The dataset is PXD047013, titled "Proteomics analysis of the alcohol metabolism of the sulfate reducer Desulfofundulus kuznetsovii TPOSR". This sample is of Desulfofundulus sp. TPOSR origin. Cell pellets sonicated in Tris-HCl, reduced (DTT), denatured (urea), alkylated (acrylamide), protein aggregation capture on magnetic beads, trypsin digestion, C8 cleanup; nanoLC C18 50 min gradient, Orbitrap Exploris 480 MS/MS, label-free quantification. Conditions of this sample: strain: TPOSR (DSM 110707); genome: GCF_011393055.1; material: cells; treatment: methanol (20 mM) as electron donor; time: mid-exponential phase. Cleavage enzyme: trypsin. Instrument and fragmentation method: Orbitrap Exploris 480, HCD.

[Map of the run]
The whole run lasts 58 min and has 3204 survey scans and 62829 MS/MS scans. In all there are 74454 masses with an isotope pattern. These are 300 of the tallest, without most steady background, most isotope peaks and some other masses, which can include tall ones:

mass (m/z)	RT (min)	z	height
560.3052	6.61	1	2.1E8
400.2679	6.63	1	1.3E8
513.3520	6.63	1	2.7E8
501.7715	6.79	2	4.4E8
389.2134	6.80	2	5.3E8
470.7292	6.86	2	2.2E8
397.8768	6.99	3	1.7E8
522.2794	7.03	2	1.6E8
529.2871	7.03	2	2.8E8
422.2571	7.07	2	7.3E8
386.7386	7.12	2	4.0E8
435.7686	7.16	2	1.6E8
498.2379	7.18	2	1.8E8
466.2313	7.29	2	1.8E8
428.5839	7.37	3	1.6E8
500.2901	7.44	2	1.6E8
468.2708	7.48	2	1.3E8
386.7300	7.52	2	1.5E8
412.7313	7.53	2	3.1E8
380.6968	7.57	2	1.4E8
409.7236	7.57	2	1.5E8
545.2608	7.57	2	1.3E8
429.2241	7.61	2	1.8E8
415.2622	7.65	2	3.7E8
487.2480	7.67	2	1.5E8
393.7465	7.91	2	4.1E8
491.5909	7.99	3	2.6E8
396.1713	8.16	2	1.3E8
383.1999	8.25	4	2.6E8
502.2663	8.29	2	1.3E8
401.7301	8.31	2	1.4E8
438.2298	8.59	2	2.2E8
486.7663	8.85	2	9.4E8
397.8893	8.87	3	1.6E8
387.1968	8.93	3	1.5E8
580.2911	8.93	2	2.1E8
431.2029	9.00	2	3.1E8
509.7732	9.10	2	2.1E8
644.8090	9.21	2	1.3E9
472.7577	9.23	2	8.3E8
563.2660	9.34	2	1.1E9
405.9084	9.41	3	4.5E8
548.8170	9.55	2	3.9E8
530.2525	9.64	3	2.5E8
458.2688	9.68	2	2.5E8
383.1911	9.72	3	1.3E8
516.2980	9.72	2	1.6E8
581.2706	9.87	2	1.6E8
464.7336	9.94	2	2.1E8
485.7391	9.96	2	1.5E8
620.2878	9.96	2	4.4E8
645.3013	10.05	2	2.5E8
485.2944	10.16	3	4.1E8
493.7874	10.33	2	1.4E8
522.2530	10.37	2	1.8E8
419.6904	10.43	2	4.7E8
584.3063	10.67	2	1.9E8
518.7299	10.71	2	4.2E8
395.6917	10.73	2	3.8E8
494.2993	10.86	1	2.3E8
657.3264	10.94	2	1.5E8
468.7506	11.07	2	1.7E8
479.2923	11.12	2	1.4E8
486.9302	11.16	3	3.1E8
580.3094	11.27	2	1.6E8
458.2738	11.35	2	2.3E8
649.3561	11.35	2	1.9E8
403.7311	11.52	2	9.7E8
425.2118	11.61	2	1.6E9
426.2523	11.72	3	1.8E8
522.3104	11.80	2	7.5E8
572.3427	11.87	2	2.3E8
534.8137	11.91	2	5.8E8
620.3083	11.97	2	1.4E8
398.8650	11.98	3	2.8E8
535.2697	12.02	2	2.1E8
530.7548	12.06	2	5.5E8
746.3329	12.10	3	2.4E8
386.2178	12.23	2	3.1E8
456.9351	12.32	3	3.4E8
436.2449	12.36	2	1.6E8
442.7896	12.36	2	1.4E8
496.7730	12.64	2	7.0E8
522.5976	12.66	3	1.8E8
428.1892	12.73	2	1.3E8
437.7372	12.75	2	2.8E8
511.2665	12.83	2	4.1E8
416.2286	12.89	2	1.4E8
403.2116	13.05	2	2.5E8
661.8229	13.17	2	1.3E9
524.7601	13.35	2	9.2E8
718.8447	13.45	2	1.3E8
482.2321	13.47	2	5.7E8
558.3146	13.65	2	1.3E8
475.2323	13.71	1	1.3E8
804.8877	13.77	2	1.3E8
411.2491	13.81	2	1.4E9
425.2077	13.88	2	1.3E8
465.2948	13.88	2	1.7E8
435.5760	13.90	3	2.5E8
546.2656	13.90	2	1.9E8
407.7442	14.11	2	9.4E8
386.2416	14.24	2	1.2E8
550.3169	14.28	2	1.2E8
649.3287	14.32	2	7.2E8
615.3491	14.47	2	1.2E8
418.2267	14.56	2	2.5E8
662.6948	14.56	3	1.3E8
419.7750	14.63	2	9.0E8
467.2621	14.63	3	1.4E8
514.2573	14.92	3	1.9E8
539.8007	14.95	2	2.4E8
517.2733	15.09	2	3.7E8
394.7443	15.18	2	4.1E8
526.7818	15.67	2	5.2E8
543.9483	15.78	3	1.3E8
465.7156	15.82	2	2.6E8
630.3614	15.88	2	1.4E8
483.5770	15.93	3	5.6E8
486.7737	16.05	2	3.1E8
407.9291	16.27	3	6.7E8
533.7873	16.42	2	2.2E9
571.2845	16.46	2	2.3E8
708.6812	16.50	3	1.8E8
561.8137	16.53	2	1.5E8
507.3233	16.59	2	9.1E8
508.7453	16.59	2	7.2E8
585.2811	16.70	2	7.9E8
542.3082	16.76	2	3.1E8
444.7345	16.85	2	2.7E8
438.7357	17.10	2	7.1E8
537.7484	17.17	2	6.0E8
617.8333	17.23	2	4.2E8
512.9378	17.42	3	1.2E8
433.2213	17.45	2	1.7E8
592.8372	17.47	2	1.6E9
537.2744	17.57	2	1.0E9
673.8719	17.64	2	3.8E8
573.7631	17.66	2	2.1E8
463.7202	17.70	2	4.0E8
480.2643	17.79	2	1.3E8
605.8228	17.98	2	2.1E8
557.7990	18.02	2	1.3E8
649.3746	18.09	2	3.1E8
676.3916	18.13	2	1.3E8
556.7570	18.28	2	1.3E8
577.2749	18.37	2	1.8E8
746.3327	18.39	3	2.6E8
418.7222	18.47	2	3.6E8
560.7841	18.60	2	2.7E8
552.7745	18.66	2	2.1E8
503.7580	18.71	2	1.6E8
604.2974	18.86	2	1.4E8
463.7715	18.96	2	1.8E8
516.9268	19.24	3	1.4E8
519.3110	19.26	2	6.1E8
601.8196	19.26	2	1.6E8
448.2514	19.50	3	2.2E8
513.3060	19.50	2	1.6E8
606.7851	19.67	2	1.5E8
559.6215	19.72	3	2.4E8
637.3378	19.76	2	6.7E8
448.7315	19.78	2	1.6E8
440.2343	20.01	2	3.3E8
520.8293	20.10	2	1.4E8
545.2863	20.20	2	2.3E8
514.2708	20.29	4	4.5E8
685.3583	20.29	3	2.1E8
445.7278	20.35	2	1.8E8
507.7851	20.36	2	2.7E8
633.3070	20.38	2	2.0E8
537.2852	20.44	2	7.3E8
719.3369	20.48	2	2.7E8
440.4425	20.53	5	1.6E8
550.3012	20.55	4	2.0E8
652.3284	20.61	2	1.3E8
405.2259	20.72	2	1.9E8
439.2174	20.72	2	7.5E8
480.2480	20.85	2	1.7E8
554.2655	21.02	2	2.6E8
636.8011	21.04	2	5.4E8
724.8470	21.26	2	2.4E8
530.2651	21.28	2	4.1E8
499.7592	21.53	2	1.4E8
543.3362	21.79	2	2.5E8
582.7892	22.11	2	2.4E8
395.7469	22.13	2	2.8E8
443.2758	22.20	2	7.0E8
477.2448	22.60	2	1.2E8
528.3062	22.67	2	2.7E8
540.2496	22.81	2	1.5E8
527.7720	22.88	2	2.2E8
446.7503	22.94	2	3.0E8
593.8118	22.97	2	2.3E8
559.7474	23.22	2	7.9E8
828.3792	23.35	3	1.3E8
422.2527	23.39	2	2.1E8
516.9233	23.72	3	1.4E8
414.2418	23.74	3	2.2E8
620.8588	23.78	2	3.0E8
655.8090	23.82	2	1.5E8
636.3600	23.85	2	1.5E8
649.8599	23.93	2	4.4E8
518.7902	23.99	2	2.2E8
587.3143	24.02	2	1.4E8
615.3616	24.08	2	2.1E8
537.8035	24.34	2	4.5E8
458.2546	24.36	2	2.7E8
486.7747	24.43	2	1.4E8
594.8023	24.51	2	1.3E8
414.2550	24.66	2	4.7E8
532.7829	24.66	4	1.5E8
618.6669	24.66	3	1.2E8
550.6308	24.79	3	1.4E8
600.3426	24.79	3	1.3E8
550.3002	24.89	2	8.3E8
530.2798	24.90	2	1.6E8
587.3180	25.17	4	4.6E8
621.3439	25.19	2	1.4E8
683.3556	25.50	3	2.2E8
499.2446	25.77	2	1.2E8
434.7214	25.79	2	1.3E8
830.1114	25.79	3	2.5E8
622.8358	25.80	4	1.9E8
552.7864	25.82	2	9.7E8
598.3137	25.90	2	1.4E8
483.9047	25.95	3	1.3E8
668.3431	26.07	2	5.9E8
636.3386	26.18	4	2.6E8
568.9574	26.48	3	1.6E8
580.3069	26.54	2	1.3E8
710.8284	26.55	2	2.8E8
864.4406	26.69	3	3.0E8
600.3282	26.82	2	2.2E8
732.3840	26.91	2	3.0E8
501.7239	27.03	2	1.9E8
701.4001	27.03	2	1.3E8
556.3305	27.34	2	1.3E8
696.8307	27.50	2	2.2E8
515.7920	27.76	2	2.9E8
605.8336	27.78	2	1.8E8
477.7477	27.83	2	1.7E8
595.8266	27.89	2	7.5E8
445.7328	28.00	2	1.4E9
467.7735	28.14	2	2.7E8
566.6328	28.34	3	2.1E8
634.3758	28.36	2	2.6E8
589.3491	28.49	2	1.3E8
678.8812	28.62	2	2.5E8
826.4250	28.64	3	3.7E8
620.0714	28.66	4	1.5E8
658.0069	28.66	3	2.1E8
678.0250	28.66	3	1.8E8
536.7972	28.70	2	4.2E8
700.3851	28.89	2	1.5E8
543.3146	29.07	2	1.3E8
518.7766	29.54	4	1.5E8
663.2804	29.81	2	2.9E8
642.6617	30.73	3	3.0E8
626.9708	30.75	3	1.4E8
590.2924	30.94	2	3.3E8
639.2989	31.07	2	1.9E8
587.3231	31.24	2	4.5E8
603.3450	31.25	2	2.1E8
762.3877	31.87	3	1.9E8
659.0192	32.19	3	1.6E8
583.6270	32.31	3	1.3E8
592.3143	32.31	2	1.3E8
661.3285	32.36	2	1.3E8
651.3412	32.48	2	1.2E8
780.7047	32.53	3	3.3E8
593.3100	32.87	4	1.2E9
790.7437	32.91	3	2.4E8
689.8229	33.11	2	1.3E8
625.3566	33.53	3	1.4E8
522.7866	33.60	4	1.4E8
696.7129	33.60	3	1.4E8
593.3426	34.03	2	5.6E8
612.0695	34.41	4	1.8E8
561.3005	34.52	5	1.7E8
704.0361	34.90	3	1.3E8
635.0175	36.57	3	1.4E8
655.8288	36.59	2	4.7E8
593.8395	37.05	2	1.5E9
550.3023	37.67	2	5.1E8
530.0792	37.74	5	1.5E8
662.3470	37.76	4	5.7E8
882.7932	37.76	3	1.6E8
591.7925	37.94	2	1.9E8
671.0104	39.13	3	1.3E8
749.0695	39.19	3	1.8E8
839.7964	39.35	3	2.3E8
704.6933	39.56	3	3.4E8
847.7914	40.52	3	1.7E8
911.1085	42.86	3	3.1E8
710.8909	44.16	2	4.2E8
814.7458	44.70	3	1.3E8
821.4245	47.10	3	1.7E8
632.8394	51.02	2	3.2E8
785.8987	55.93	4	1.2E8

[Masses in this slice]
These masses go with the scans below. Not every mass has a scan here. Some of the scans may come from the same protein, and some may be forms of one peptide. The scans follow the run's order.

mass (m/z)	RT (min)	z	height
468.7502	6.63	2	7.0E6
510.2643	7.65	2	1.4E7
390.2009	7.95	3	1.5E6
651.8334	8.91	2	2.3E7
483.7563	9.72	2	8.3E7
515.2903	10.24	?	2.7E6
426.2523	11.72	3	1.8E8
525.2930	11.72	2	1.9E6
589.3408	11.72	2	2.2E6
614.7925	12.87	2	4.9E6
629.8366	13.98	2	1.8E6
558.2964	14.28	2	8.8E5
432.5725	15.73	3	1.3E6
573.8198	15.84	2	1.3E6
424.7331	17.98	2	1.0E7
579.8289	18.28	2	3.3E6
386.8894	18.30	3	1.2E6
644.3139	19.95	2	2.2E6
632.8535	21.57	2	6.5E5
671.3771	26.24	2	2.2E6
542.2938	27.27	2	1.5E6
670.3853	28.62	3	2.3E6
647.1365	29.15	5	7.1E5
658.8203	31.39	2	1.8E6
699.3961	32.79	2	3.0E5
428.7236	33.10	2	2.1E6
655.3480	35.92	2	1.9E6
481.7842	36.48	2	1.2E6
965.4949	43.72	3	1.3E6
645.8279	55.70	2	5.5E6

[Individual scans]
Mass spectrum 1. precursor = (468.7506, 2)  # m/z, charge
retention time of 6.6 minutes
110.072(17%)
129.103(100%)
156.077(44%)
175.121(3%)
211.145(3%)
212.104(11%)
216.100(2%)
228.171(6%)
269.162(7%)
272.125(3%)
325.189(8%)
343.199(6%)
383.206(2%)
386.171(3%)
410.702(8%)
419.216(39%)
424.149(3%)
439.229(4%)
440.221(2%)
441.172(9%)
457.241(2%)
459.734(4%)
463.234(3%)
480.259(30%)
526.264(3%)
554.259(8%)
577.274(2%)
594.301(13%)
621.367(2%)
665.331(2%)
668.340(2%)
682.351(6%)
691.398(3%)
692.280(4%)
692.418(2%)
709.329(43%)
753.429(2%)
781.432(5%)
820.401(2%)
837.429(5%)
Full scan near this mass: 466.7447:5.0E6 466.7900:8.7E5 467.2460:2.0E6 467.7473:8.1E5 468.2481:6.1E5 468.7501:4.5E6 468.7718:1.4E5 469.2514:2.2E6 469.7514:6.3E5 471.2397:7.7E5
Explained peaks: immonium H 110.07, y1 156.08, b2-NH3 211.15, NP internal 212.10, b2 228.17, y2 269.16, b3-H2O 325.19, b3 343.20, y3 383.21, y7-NH3^2 410.70, y7^2 419.22, b4-H2O 439.23, DNPN internal 441.17, b4 457.24, y4-NH3 463.23, y4 480.26, y5-NH3 577.27, y5 594.30, b6 668.34, y6 709.33, y7-NH3 820.40, y7 837.43
Call: VKDNPNIH, 99%

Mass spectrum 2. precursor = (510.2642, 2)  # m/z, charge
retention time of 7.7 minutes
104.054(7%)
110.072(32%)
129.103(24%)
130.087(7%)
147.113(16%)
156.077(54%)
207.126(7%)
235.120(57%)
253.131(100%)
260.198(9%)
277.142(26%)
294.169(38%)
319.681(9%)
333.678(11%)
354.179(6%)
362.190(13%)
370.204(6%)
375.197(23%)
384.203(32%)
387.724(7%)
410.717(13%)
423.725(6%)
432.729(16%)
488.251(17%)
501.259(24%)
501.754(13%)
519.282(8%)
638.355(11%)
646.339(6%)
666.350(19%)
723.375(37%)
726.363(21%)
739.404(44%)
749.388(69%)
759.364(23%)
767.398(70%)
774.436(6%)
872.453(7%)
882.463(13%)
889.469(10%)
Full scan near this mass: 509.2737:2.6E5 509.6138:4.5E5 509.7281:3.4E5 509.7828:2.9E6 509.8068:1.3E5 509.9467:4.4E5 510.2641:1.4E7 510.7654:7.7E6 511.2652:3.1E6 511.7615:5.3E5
Explained peaks: immonium H 110.07, y1 156.08, y2-H2O 235.12, y2 253.13, b2-NH3 277.14, b2 294.17, b5^2 333.68, y3 354.18, b6-H2O^2 375.20, b6^2 384.20, b7-H2O^2 423.73, b7^2 432.73, p-H2O^2 501.26, p-NH3^2 501.75, b4 519.28, a5 638.36, b5 666.35, y6 726.36, a6 739.40, b6-H2O 749.39, b6 767.40, y7 882.46
Call: HRPQFTPH, 99%

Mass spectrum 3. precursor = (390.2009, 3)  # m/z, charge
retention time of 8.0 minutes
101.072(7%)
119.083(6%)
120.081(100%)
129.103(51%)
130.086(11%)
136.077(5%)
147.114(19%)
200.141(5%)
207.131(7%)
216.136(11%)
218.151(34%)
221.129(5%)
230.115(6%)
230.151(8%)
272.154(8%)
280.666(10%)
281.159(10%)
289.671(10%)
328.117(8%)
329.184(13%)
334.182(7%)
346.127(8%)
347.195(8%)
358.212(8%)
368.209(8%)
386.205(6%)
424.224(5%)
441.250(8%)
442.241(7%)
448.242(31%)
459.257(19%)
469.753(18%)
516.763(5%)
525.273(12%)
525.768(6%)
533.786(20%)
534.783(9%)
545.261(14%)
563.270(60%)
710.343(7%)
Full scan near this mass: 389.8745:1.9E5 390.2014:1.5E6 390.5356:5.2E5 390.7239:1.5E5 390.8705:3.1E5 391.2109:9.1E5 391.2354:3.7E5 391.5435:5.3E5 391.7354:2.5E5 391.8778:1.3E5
Explained peaks: immonium Q 101.07, immonium F 120.08, y1-H2O 129.10, y1-NH3 130.09, y1 147.11, y2-H2O 200.14, y2 218.15, b4-H2O^2 221.13, QT internal 230.12, b2 230.15, DTE-H2O internal 328.12, y3-H2O 329.18, DTE internal 346.13, y3 347.20, b3 358.21, b4-H2O 441.25, y4 448.24, b4 459.26, y9-H2O^2 525.27, y5-H2O 545.26, y5 563.27, y6 710.34
Call: TKQTFDTEAK, 99%

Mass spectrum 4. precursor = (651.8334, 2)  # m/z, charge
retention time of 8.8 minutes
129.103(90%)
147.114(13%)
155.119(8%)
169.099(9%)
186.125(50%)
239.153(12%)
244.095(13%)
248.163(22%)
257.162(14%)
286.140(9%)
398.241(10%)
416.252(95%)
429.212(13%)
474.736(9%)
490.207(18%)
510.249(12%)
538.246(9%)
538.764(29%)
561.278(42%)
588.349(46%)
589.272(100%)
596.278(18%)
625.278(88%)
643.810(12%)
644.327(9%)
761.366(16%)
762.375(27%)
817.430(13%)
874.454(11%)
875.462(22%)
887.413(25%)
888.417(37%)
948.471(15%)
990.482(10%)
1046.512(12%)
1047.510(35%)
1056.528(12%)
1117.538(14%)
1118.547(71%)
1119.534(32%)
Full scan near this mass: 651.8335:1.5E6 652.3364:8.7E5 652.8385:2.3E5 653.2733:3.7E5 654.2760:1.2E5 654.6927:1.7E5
Explained peaks: y1-H2O 129.10, y1 147.11, b2-NH3 169.10, b2 186.13, b3-H2O 239.15, AGD internal 244.10, y2 248.16, b3 257.16, GDI internal 286.14, y4-H2O 398.24, y4 416.25, b5 429.21, y7 761.37, y8 874.45, b9 887.41, y10 1046.51, y11 1117.54
Call: GKAGDITEDPATK, 99%

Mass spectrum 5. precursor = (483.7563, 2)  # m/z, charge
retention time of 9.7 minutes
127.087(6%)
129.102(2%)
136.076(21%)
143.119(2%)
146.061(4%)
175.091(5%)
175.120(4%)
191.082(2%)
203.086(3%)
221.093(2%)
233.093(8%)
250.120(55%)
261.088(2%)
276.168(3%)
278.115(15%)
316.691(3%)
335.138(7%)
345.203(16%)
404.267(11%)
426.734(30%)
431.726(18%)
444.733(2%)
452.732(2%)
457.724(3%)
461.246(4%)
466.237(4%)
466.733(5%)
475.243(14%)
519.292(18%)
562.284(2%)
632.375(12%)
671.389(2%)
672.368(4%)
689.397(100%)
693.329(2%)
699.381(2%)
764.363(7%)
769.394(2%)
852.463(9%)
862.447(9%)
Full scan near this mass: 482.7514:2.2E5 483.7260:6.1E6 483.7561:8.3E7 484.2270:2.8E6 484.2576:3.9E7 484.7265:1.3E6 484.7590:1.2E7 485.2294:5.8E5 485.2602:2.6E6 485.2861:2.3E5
Explained peaks: immonium Y 136.08, y1 175.12, YG internal 221.09, a2 250.12, b2-NH3 261.09, y2 276.17, b2 278.12, y5^2 316.69, b3 335.14, y6^2 345.20, y3 404.27, y7^2 426.73, p-NH3^2 475.24, y4 519.29, y5 632.38, y6-H2O 671.39, y6-NH3 672.37, y6 689.40, y7 852.46
Call: NYGLDKTR, 99%

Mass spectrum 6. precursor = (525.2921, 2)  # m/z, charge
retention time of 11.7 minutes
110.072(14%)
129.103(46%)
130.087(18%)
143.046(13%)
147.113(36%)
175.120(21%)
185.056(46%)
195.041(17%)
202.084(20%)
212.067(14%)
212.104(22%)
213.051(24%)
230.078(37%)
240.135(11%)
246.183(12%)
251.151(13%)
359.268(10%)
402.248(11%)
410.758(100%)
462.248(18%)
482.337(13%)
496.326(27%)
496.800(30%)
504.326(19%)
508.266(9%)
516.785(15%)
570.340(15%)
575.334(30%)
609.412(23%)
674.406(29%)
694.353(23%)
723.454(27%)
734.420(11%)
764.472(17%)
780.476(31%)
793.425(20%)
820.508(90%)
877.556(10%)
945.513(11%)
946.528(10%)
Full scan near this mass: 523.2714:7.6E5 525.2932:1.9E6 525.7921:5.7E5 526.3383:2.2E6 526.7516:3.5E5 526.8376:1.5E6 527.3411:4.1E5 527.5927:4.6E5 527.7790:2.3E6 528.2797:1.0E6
Explained peaks: immonium H 110.07, y1-H2O 129.10, y1-NH3 130.09, y1 147.11, a2 202.08, b2-H2O 212.07, NP internal 212.10, b2-NH3 213.05, b2 230.08, y2 246.18, IH internal 251.15, y3 359.27, y7-NH3^2 402.25, y7^2 410.76, PNIH internal 462.25, y4 496.33, p-NH3^2 516.79, PNIHL internal 575.33, y5 609.41, PNIHLV internal 674.41, y6 723.45, y7 820.51
Call: DNPNIHLVK, 99%

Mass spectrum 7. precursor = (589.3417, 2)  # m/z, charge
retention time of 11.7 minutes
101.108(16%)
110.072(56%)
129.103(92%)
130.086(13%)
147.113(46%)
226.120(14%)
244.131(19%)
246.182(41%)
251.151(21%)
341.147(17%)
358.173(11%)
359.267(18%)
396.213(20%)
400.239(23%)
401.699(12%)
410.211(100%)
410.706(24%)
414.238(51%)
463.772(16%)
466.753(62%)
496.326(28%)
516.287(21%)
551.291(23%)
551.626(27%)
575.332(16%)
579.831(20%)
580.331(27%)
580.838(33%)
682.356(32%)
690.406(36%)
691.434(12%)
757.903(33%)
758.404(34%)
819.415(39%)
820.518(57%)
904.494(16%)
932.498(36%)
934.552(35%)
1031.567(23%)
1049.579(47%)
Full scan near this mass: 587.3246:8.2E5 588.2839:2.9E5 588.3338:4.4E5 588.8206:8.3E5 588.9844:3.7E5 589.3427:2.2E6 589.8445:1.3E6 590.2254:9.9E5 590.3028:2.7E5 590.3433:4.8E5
Against scan 6, the neutral mass is about 128.10 Da heavier. The peaks in common include that scan's y1, y2, y3 and y4. Shifted by that mass: scan 6's b2 to 358.17 (b3 here).
Explained peaks: a1 101.11, immonium H 110.07, y1-H2O 129.10, y1-NH3 130.09, y1 147.11, b2-H2O 226.12, b2 244.13, y2 246.18, IH internal 251.15, b3-NH3 341.15, b3 358.17, y3 359.27, b7-NH3^2 401.70, b7^2 410.21, b8^2 466.75, y4 496.33, b9^2 516.29, PNIHL internal 575.33, p-H2O^2 580.33, p-H2O^2 M+1 580.84, b6 682.36, b7 819.42, b8 932.50, y8 934.55, b9 1031.57, y9 1049.58
Call: KDNPNIHLVK, 99%

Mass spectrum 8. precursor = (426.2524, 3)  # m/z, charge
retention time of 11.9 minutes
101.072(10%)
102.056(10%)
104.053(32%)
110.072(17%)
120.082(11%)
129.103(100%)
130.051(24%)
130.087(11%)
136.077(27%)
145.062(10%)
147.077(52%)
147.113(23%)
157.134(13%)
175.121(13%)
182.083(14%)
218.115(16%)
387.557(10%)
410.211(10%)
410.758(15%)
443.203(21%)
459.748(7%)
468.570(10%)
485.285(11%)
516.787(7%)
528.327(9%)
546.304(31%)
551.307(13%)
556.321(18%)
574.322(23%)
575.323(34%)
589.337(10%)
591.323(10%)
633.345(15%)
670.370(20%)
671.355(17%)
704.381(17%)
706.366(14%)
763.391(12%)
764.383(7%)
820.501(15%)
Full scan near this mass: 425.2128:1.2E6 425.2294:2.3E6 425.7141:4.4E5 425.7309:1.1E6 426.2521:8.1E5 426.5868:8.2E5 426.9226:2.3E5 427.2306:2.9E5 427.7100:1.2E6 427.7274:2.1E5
Compared with scan 6, the neutral mass is about 227.17 Da heavier. The peaks in common include scan 6's y1, y7 and y7^2.
Explained peaks: immonium H 110.07, y1-H2O 129.10, y1-NH3 130.09, y1 147.11, y7^2 410.76, b8^2 459.75, y9-NH3^2 516.79, y10^2 589.34, b7-NH3 764.38, y7 820.50
Call: VKDNPNIHLVK, 90%

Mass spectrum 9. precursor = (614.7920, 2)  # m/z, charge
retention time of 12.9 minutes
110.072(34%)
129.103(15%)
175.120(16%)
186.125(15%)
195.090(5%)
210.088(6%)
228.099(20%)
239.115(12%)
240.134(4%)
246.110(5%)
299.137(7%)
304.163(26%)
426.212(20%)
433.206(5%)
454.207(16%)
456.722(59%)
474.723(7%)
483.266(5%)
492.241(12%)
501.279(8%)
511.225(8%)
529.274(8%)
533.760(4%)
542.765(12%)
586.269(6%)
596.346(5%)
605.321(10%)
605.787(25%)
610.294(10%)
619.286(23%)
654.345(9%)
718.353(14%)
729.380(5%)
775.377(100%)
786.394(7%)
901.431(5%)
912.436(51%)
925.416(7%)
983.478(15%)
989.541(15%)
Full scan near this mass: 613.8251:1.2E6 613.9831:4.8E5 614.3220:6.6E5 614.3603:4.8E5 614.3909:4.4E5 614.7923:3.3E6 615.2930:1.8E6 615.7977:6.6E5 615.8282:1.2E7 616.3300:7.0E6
Explained peaks: immonium H 110.07, y1 175.12, HG internal 195.09, b3-H2O 228.10, b3 246.11, b4-H2O 299.14, y2 304.16, a5 426.21, y3 433.21, b5 454.21, y7^2 456.72, y8^2 492.24, b6 511.23, y9-H2O^2 533.76, y9^2 542.77, p-H2O^2 605.79, b7 610.29, y4 619.29, y5 718.35, y6 775.38, y7 912.44, b9 925.42, y8 983.48
Call: GSTAHGVWEER, 99%

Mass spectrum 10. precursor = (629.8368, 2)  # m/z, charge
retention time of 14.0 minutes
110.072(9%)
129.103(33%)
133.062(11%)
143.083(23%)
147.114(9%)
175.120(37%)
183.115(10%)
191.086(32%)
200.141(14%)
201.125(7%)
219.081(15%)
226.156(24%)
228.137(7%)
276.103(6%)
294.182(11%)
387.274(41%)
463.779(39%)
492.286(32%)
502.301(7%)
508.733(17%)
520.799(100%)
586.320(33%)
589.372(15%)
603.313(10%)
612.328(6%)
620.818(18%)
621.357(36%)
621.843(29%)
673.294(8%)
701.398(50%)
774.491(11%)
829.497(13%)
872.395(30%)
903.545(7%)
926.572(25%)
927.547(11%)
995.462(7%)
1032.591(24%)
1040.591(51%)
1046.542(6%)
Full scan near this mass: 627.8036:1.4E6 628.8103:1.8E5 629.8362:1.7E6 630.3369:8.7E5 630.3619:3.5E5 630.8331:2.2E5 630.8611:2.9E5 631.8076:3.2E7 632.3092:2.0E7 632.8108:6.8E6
Explained peaks: y1 175.12, a2 191.09, KA internal 200.14, b2 219.08, PK internal 226.16, b3 276.10, y3 387.27, y8^2 463.78, y9^2 492.29, y4 502.30, y10^2 520.80, y11^2 586.32, y6 701.40, y7 829.50, b9 872.40, y10 1040.59
Call: SMGGPKAQDVLR, 99%

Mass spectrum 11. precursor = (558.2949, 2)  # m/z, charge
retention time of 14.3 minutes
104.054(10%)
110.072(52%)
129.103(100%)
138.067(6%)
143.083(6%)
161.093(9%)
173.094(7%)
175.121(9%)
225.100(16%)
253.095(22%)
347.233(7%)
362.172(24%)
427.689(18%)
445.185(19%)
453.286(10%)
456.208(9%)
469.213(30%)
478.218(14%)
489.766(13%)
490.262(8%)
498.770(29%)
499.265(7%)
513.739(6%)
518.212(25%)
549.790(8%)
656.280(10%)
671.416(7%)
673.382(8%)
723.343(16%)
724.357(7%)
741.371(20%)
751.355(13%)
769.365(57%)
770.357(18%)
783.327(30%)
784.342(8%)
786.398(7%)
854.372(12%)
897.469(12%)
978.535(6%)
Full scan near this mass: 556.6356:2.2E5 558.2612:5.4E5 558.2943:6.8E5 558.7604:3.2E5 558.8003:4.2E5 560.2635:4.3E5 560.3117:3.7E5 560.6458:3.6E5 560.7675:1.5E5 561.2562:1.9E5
Explained peaks: immonium H 110.07, b2 225.10, y3 347.23, b4 445.19, PGGLK internal 453.29, y10^2 489.77, b10-NH3^2 490.26, b10^2 498.77, p-NH3^2 549.79, b7 656.28, y7 671.42, a8 741.37, b8-H2O 751.36, b8 769.37, b9 897.47, y10 978.54
Call: HSGYPGGLKVT, 90%

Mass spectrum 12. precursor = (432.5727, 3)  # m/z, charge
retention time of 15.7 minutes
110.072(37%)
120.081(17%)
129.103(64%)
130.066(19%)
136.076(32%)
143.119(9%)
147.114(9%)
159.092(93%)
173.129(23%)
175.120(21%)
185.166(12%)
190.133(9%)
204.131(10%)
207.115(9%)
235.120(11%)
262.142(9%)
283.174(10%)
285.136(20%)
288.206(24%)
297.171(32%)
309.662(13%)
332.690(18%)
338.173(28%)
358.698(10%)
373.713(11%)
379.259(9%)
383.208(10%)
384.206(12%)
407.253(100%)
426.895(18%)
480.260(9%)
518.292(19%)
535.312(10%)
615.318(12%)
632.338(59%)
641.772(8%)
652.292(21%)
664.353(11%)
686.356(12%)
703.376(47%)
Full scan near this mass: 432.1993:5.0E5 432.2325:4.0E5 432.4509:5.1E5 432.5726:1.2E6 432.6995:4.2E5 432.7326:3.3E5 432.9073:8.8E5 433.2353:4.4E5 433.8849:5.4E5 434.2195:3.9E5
Explained peaks: immonium H 110.07, immonium W 159.09, y1 175.12, b3^2 204.13, y2 288.21, b4^2 297.17, b5^2 332.69, a3 379.26, b3 407.25, p-NH3^3 426.90, y4 518.29, y5-NH3 615.32, y5 632.34, y6-NH3 686.36, y6 703.38
Call: RLHWANTELR, 99%

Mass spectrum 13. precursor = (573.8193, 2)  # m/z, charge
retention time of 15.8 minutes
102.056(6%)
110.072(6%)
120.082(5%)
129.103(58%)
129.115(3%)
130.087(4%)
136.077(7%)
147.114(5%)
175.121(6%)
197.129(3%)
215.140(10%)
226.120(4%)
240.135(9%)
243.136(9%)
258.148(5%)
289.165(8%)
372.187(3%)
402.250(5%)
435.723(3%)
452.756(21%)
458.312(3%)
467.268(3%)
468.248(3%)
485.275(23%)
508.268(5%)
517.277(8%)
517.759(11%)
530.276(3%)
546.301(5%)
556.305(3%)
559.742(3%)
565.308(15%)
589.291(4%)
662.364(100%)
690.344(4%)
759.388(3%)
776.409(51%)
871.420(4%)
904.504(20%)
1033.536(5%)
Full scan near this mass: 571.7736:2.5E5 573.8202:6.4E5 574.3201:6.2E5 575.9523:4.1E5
Explained peaks: immonium E 102.06, immonium R 129.12, immonium Y 136.08, y1 175.12, a2 215.14, EK-H2O internal 240.14, b2 243.14, EK internal 258.15, y3 289.17, EKN internal 372.19, y4 402.25, y8^2 452.76, b4-H2O 467.27, b4-NH3 468.25, b4 485.28, y9-H2O^2 508.27, y9^2 517.28, y5 565.31, y6 662.36, y7-NH3 759.39, y7 776.41, y8 904.50, y9 1033.54
Call: IEKNPYLGGR, 99%

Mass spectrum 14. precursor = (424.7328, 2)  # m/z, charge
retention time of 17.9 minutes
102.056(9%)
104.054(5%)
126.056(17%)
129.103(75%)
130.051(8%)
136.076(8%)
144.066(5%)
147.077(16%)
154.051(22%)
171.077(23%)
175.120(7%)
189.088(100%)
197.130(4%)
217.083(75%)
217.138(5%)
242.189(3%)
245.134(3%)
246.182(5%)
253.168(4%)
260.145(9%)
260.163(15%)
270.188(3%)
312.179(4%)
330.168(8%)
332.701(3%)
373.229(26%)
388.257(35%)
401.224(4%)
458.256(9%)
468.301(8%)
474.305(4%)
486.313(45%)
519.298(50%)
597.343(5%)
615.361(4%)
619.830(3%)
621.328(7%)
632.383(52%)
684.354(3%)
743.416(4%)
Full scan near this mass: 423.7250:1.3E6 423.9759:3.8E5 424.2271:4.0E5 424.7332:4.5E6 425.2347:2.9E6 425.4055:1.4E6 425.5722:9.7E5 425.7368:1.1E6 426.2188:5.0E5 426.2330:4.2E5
Explained peaks: immonium E 102.06, immonium M 104.05, y1-NH3 130.05, y1 147.08, a2 189.09, b2 217.08, LM-CO internal 217.14, KI internal 242.19, LM internal 245.13, MK internal 260.15, y2 260.16, b3 330.17, LMK internal 373.23, y3 388.26, LMKI internal 486.31, y4 519.30, y5-NH3 615.36, y5 632.38, y6-H2O 743.42
Call: SELMKIQ, 98%

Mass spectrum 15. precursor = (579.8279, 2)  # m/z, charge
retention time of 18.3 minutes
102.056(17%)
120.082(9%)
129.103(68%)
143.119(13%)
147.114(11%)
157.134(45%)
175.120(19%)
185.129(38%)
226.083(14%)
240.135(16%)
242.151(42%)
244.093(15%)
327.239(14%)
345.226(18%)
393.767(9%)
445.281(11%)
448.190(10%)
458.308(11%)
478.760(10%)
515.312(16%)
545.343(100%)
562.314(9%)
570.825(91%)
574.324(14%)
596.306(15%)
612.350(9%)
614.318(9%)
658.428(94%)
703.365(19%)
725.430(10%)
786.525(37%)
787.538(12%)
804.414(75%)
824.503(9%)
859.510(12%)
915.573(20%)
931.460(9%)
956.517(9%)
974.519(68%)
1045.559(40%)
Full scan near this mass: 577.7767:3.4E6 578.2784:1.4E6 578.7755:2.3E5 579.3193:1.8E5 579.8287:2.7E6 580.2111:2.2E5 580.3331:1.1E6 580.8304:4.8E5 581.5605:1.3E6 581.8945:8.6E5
Explained peaks: immonium E 102.06, y1-H2O 129.10, y1 147.11, a2 157.13, b2 185.13, b3 242.15, y4 445.28, y9-H2O^2 478.76, p-H2O^2 570.83, y5 574.32, y6 703.37, y7 804.41, y9-H2O 956.52, y9 974.52, y10 1045.56
Call: IAGLTEEAQVK, 99%

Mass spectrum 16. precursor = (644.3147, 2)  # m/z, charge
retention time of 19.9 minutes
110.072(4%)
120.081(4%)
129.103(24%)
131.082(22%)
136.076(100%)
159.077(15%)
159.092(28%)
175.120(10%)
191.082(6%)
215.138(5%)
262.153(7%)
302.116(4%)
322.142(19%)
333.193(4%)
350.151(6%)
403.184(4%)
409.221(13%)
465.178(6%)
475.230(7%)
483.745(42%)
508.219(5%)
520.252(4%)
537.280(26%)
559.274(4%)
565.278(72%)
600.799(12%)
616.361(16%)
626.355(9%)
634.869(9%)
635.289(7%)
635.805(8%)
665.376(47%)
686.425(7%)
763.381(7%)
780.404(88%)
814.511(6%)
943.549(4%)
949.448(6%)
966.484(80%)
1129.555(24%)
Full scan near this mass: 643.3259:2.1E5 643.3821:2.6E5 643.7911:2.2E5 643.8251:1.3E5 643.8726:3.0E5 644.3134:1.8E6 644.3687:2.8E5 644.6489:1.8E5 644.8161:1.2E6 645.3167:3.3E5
Explained peaks: immonium F 120.08, a2 131.08, immonium Y 136.08, b2 159.08, immonium W 159.09, y1 175.12, y2 262.15, WD internal 302.12, b3 322.14, y5^2 333.19, YW internal 350.15, y3 409.22, YWD internal 465.18, y7-NH3^2 475.23, y7^2 483.75, b4 508.22, y4-NH3 520.25, y4 537.28, y8^2 565.28, y9^2 600.80, p-NH3^2 635.81, y5 665.38, y6-NH3 763.38, y6 780.40, y7-NH3 949.45, y7 966.48, y8 1129.56
Call: SAYWDKQFSR, 99%

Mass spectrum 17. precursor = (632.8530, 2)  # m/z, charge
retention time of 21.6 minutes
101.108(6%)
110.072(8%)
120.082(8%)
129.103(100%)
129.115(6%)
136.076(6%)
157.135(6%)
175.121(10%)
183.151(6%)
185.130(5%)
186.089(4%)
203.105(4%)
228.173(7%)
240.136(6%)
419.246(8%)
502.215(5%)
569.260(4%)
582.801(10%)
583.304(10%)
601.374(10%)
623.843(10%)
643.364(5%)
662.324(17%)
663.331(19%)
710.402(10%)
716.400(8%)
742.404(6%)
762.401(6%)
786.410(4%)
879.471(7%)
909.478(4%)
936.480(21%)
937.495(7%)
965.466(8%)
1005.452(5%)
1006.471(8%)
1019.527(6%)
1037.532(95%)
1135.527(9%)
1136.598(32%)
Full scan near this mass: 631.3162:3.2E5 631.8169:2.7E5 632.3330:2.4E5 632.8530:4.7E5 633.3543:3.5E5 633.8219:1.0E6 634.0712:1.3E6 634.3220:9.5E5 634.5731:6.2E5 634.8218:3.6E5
Explained peaks: a1 101.11, immonium R 129.12, immonium Y 136.08, LA-CO internal 157.14, y1 175.12, LA internal 185.13, b2 228.17, y5 601.37, p-H2O^2 623.84, y6 716.40, y7 879.47, y8 936.48, b9 1019.53, y9 1037.53, y10 1136.60
Call: KVTGYDELLAR, 99%

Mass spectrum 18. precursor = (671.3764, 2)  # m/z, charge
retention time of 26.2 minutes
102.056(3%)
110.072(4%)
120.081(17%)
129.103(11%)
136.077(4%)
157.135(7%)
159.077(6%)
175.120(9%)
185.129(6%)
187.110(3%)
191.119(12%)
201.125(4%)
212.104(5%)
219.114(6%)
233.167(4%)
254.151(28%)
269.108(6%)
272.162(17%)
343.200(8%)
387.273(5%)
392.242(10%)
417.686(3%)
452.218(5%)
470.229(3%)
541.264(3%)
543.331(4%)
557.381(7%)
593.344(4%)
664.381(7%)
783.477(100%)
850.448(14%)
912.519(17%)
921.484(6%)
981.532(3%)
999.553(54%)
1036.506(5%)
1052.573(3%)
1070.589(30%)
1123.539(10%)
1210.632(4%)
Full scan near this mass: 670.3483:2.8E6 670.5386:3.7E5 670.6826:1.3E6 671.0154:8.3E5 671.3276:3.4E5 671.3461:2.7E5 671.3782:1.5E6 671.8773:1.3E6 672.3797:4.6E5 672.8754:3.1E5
Explained peaks: immonium E 102.06, LA-CO internal 157.14, b2 159.08, y1 175.12, LA internal 185.13, SL internal 201.13, b3-H2O 254.15, b3 272.16, b4 343.20, y3 387.27, y7^2 392.24, b6-H2O 541.26, y5 557.38, y7 783.48, y8 912.52, y9 999.55, y10-H2O 1052.57, y10 1070.59
Call: ASLASEPEAVVLR, 99%

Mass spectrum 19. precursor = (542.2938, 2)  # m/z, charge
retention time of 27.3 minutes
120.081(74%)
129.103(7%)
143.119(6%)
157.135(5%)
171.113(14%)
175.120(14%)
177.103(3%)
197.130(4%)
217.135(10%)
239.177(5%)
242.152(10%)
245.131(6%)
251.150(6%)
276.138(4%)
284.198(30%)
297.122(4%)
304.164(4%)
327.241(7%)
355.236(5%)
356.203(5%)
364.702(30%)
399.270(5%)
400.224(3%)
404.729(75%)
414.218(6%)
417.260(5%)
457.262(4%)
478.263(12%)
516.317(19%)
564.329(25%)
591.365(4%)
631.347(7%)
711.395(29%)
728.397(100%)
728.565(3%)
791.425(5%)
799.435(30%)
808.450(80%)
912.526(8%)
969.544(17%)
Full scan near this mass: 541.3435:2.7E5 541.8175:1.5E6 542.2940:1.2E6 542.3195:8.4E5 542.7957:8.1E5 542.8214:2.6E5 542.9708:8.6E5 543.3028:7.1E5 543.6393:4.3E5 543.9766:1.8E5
Explained peaks: immonium F 120.08, y1 175.12, FP-CO internal 217.14, FP internal 245.13, b3 276.14, y5^2 356.20, y6^2 404.73, y3 417.26, y7^2 478.26, y4 564.33, y5 711.40, y6-NH3 791.43, y6 808.45
Call: AGFPFFNKR, 99%

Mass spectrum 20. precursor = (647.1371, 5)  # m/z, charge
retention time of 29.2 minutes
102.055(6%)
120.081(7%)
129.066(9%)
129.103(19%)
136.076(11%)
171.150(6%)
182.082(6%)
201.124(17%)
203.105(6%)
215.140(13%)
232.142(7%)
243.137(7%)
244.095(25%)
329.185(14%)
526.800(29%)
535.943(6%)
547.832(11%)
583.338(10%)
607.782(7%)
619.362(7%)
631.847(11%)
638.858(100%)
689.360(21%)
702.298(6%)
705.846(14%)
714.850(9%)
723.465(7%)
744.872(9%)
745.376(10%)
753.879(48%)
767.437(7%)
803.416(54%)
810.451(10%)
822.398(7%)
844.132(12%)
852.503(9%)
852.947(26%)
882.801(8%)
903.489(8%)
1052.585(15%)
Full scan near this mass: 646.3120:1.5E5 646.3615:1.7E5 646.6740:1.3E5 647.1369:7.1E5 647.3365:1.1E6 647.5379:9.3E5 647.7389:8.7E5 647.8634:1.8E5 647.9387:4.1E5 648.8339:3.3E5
Explained peaks: immonium E 102.06, b2 129.07, y1-H2O 129.10, TV internal 201.12, IT internal 215.14, b3 244.10, y13^3 535.94, b12^2 607.78, y10^2 631.85, y11^2 689.36, b7 702.30, b14-H2O^2 705.85, b14^2 714.85, y12-H2O^2 744.87, y12-NH3^2 745.38, y12^2 753.88, y13^2 803.42, y22^3 844.13, y14^2 852.95
Call: AGDITEDPATKDLTVVVEDQETQKLMKEK, 90%

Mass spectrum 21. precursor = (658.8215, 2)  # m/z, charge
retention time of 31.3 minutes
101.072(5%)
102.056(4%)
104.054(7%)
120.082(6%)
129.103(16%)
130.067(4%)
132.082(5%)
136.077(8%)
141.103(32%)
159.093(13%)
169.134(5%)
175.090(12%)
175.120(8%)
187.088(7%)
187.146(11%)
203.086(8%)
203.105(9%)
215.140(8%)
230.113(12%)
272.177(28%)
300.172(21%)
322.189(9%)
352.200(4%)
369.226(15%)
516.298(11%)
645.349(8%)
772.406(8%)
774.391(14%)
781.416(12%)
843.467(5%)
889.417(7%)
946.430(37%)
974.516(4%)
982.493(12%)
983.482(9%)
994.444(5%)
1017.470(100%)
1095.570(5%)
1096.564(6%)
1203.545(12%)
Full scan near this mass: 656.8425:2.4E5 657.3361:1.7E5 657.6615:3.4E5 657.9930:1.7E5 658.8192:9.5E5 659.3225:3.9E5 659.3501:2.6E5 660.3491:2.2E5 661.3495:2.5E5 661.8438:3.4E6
Explained peaks: immonium E 102.06, immonium F 120.08, immonium W 159.09, y1 175.12, a2 272.18, b2 300.17, y3-NH3 352.20, y3 369.23, y4 516.30, y5 645.35, y6 774.39, y7 889.42, y8 946.43, y9 1017.47, y10 1203.55
Call: IWAGDEEFPPR, 99%

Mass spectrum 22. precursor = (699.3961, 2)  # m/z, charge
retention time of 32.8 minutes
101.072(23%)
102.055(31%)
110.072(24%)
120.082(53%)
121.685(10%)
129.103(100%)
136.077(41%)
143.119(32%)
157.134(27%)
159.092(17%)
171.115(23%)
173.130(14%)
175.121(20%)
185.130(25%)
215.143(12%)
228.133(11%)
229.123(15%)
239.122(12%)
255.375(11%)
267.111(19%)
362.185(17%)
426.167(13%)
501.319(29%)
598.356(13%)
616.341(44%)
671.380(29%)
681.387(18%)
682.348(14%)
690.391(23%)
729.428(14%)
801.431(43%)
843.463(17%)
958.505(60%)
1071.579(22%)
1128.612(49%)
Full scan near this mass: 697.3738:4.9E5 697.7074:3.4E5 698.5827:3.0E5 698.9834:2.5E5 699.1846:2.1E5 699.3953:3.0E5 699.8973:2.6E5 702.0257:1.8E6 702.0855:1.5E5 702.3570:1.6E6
Explained peaks: a2 143.12, b2 171.12, y1 175.12, y5 501.32, y6 616.34, p-H2O^2 690.39, y7 729.43, y8 843.46, y9 958.51, y10 1071.58, y11 1128.61
Call: LGVGLDNIDLAAAR, 99%

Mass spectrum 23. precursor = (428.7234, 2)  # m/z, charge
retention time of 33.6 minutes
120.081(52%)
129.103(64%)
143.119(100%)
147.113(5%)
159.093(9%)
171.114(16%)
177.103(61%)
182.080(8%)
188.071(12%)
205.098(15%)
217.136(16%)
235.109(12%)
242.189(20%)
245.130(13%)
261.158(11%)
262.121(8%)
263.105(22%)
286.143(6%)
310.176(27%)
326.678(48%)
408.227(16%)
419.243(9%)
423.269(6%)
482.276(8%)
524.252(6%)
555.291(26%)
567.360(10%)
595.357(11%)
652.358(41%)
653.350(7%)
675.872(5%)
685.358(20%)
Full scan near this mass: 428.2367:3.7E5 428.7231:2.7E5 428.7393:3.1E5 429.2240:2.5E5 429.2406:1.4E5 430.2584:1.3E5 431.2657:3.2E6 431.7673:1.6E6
Explained peaks: immonium F 120.08, y1-H2O 129.10, y1 147.11, a2 177.10, b2 205.10, y2 261.16, y5^2 326.68, y3 408.23, y4 555.29, y5 652.36
Call: GFPFFNK, 99%

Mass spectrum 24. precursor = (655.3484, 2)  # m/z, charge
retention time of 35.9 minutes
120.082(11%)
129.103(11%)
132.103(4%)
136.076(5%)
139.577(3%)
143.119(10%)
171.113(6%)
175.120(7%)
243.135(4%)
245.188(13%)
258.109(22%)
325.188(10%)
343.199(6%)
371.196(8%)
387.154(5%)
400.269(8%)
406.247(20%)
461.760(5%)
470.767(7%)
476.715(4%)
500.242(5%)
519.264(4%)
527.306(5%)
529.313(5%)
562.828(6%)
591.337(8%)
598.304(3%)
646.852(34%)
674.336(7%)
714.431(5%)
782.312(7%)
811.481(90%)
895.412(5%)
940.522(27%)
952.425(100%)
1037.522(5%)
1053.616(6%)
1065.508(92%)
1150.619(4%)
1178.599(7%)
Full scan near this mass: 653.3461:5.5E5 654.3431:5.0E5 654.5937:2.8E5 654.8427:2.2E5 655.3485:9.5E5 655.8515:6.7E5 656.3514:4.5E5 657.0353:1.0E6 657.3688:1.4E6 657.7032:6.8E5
Explained peaks: y1 132.10, immonium Y 136.08, a2 143.12, b2 171.11, y2 245.19, b8^2 476.72, b6 674.34, b8 952.43, a9 1037.52, b9 1065.51, b10 1178.60
Call: AVSRMEYDLIL, 99%

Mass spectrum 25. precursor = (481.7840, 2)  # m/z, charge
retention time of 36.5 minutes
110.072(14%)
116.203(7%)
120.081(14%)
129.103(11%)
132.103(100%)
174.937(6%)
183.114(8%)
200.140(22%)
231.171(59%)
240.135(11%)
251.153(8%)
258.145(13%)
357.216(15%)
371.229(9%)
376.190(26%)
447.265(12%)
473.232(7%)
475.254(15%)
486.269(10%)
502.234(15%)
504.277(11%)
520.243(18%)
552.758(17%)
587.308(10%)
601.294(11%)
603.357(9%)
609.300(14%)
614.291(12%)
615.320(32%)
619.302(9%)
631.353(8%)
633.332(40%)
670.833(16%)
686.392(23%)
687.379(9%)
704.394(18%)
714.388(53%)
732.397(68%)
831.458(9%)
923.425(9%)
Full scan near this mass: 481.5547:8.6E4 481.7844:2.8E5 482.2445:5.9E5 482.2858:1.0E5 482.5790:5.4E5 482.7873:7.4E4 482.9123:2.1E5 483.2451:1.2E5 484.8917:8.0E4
Explained peaks: immonium F 120.08, y1 132.10, y2 231.17, b2-H2O 240.14, b2 258.15, FDL internal 376.19, FDLV internal 475.25, b4-H2O 502.23, b4 520.24, b5-H2O 615.32, b5 633.33, b6-H2O 714.39, b6 732.40, b7 831.46
Call: EKFDLVVL, 99%

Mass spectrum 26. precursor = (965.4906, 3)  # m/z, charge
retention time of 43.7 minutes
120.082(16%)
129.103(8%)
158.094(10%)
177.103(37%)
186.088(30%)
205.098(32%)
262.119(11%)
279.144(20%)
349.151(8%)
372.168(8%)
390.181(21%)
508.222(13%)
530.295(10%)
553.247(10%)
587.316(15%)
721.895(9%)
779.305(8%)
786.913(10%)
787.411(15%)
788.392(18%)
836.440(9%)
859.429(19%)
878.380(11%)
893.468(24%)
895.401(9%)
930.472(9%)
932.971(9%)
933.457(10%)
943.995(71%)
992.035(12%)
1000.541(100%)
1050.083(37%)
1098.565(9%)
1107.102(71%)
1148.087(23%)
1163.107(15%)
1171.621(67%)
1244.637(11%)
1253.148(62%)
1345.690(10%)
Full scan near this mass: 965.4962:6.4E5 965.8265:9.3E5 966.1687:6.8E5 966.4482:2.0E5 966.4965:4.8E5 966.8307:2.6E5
Explained peaks: immonium F 120.08, y1-H2O 129.10, GQ-CO internal 158.09, a2 177.10, GQ internal 186.09, b2 205.10, b3 262.12, GQY internal 349.15, b4-H2O 372.17, b4 390.18, y5 530.30, b5 553.25, y6 587.32, b7-NH3 779.31, y15^2 786.91, y15^2 M+1 787.41, y8 788.39, y16^2 836.44, y9 859.43, b8-NH3 878.38, y17^2 893.47, b8 895.40, y10 930.47, y18^2 944.00, y19-NH3^2 992.04, y19^2 1000.54, y20^2 1050.08, y21-NH3^2 1098.57, y21^2 1107.10, y22-NH3^2 1163.11, y22^2 1171.62, y23-NH3^2 1244.64, y23^2 1253.15, y25^2 1345.69
Call: GFGQYENVITNVMLERLAASNGPTQGK, 99%

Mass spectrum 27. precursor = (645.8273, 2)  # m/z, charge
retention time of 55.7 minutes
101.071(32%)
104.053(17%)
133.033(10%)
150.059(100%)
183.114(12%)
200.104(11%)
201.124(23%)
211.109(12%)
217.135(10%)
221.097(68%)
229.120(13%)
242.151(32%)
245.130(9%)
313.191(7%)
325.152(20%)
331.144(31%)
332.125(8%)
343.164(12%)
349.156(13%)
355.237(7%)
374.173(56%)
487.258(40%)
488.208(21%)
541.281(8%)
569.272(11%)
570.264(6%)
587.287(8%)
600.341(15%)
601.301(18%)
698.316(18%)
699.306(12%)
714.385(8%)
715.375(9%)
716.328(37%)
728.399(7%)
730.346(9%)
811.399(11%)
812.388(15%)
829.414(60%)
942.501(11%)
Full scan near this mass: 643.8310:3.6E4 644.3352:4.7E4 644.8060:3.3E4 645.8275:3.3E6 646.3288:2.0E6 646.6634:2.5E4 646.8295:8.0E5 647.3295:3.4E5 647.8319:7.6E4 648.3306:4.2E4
Explained peaks: immonium Q 101.07, immonium M 104.05, y1 150.06, QA internal 200.10, a2 201.12, b2-H2O 211.11, PF-CO internal 217.14, y2 221.10, b2 229.12, IQ internal 242.15, PF internal 245.13, IQA internal 313.19, b3-H2O 325.15, y3-H2O 331.14, b3 343.16, y3 349.16, IIQ internal 355.24, PFE internal 374.17, PFEI internal 487.26, b5-H2O 569.27, b5-NH3 570.26, b5 587.29, PFEII internal 600.34, b6-H2O 698.32, b6-NH3 699.31, b6 716.33, PFEIIQ internal 728.40, b7-H2O 811.40, b7-NH3 812.39, b7 829.41, b8 942.50
Call: EVNPFEIIQAM, 99%

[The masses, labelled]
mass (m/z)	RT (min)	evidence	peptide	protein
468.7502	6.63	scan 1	VKDNPNIH	Quinone-modifying oxidoreductase subunit QmoA (A0A1M6L541)
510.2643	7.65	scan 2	HRPQFTPH	rplM
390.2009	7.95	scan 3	TKQTFDTEAK	Electron transfer flavoprotein domain-containing protein (A0A1M6IM35)
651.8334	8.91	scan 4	GKAGDITEDPATK	Quinone-modifying oxidoreductase subunit QmoA (A0A1M6L541)
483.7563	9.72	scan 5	NYGLDKTR	Quinone-modifying oxidoreductase subunit QmoA (A0A1M6L541)
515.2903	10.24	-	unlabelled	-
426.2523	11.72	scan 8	VKDNPNIHLVK	Quinone-modifying oxidoreductase subunit QmoA (A0A1M6L541)
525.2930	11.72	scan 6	DNPNIHLVK	Quinone-modifying oxidoreductase subunit QmoA (A0A1M6L541)
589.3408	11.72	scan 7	KDNPNIHLVK	Quinone-modifying oxidoreductase subunit QmoA (A0A1M6L541)
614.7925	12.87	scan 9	GSTAHGVWEER	Methylene-tetrahydrofolate reductase C terminal (A0A1M6DLW0)
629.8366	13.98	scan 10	SMGGPKAQDVLR	Electron transfer flavoprotein domain-containing protein (A0A1M6IM35)
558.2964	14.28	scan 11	HSGYPGGLKVT	rplM
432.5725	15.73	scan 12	RLHWANTELR	gmk
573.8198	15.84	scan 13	IEKNPYLGGR	Quinone-modifying oxidoreductase subunit QmoA (A0A1M6L541)
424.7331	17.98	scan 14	SELMKIQ	4Fe-4S dicluster domain-containing protein (A0A1M6DHE3)
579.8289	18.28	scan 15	IAGLTEEAQVK	2-oxoglutarate reductase (A0A1M6CW12)
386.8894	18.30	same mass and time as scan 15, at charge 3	IAGLTEEAQVK	2-oxoglutarate reductase (A0A1M6CW12)
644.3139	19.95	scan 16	SAYWDKQFSR	4Fe-4S dicluster domain-containing protein (A0A1M6DHE3)
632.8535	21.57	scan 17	KVTGYDELLAR	rplM
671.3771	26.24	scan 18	ASLASEPEAVVLR	DUF3786 domain-containing protein (A0A1M6DKE7)
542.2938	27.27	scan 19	AGFPFFNKR	CoB--CoM heterodisulfide reductase subunit C (A0A1M6DMA6)
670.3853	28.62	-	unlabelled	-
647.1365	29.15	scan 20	AGDITEDPATKDLTVVVEDQETQKLMKEK	Quinone-modifying oxidoreductase subunit QmoA (A0A1M6L541)
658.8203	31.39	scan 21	IWAGDEEFPPR	DUF3786 domain-containing protein (A0A1M6DKE7)
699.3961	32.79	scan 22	LGVGLDNIDLAAAR	2-oxoglutarate reductase (A0A1M6CW12)
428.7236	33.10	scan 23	GFPFFNK	CoB--CoM heterodisulfide reductase subunit C (A0A1M6DMA6)
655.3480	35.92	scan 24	AVSRMEYDLIL	Electron transfer flavoprotein domain-containing protein (A0A1M6IM35)
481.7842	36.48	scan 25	EKFDLVVL	Quinone-modifying oxidoreductase subunit QmoA (A0A1M6L541)
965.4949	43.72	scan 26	GFGQYENVITNVMLERLAASNGPTQGK	Quinone-modifying oxidoreductase subunit QmoA (A0A1M6L541)
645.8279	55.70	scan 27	EVNPFEIIQAM	CoB--CoM heterodisulfide reductase subunit C (A0A1M6DMA6)

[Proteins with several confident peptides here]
- Scans 1, 4, 5, 6, 7, 8, 13, 20, 25 and 26: 10 peptides of Quinone-modifying oxidoreductase subunit QmoA (SAMN02745219_03059, A0A1M6L541, Desulfofundulus thermosubterraneus). These scans cover residues 32-41, 124-131, 201-227 and 301-348 of its 413 residues.
- Scans 2, 11 and 17: 3 peptides of Large ribosomal subunit protein uL13 (rplM, A0A1M6GB11, Desulfofundulus thermosubterraneus). These scans cover residues 41-48 and 78-96 of its 143 residues.
- Scans 3, 10 and 24: 3 peptides of Electron transfer flavoprotein domain-containing protein (SAMN02745219_02362, A0A1M6IM35, Desulfofundulus thermosubterraneus). These scans cover residues 7-16, 60-71 and 103-113 of its 113 residues.
- Scans 14 and 16: 2 peptides of 4Fe-4S dicluster domain-containing protein (SAMN02745219_00917, A0A1M6DHE3, Desulfofundulus thermosubterraneus). These scans cover residues 2-8 and 203-212 of its 323 residues.
- Scans 15 and 22: 2 peptides of 2-oxoglutarate reductase (SAMN02745219_00779, A0A1M6CW12, Desulfofundulus thermosubterraneus). These scans cover residues 69-82 and 279-289 of its 312 residues.
- Scans 18 and 21: 2 peptides of DUF3786 domain-containing protein (SAMN02745219_00942, A0A1M6DKE7, Desulfofundulus thermosubterraneus). These scans cover residues 16-28 and 158-168 of its 215 residues.
- Scans 19, 23 and 27: 3 peptides of CoB--CoM heterodisulfide reductase subunit C (SAMN02745219_00974, A0A1M6DMA6, Desulfofundulus thermosubterraneus). These scans cover residues 50-58 and 93-103 of its 184 residues.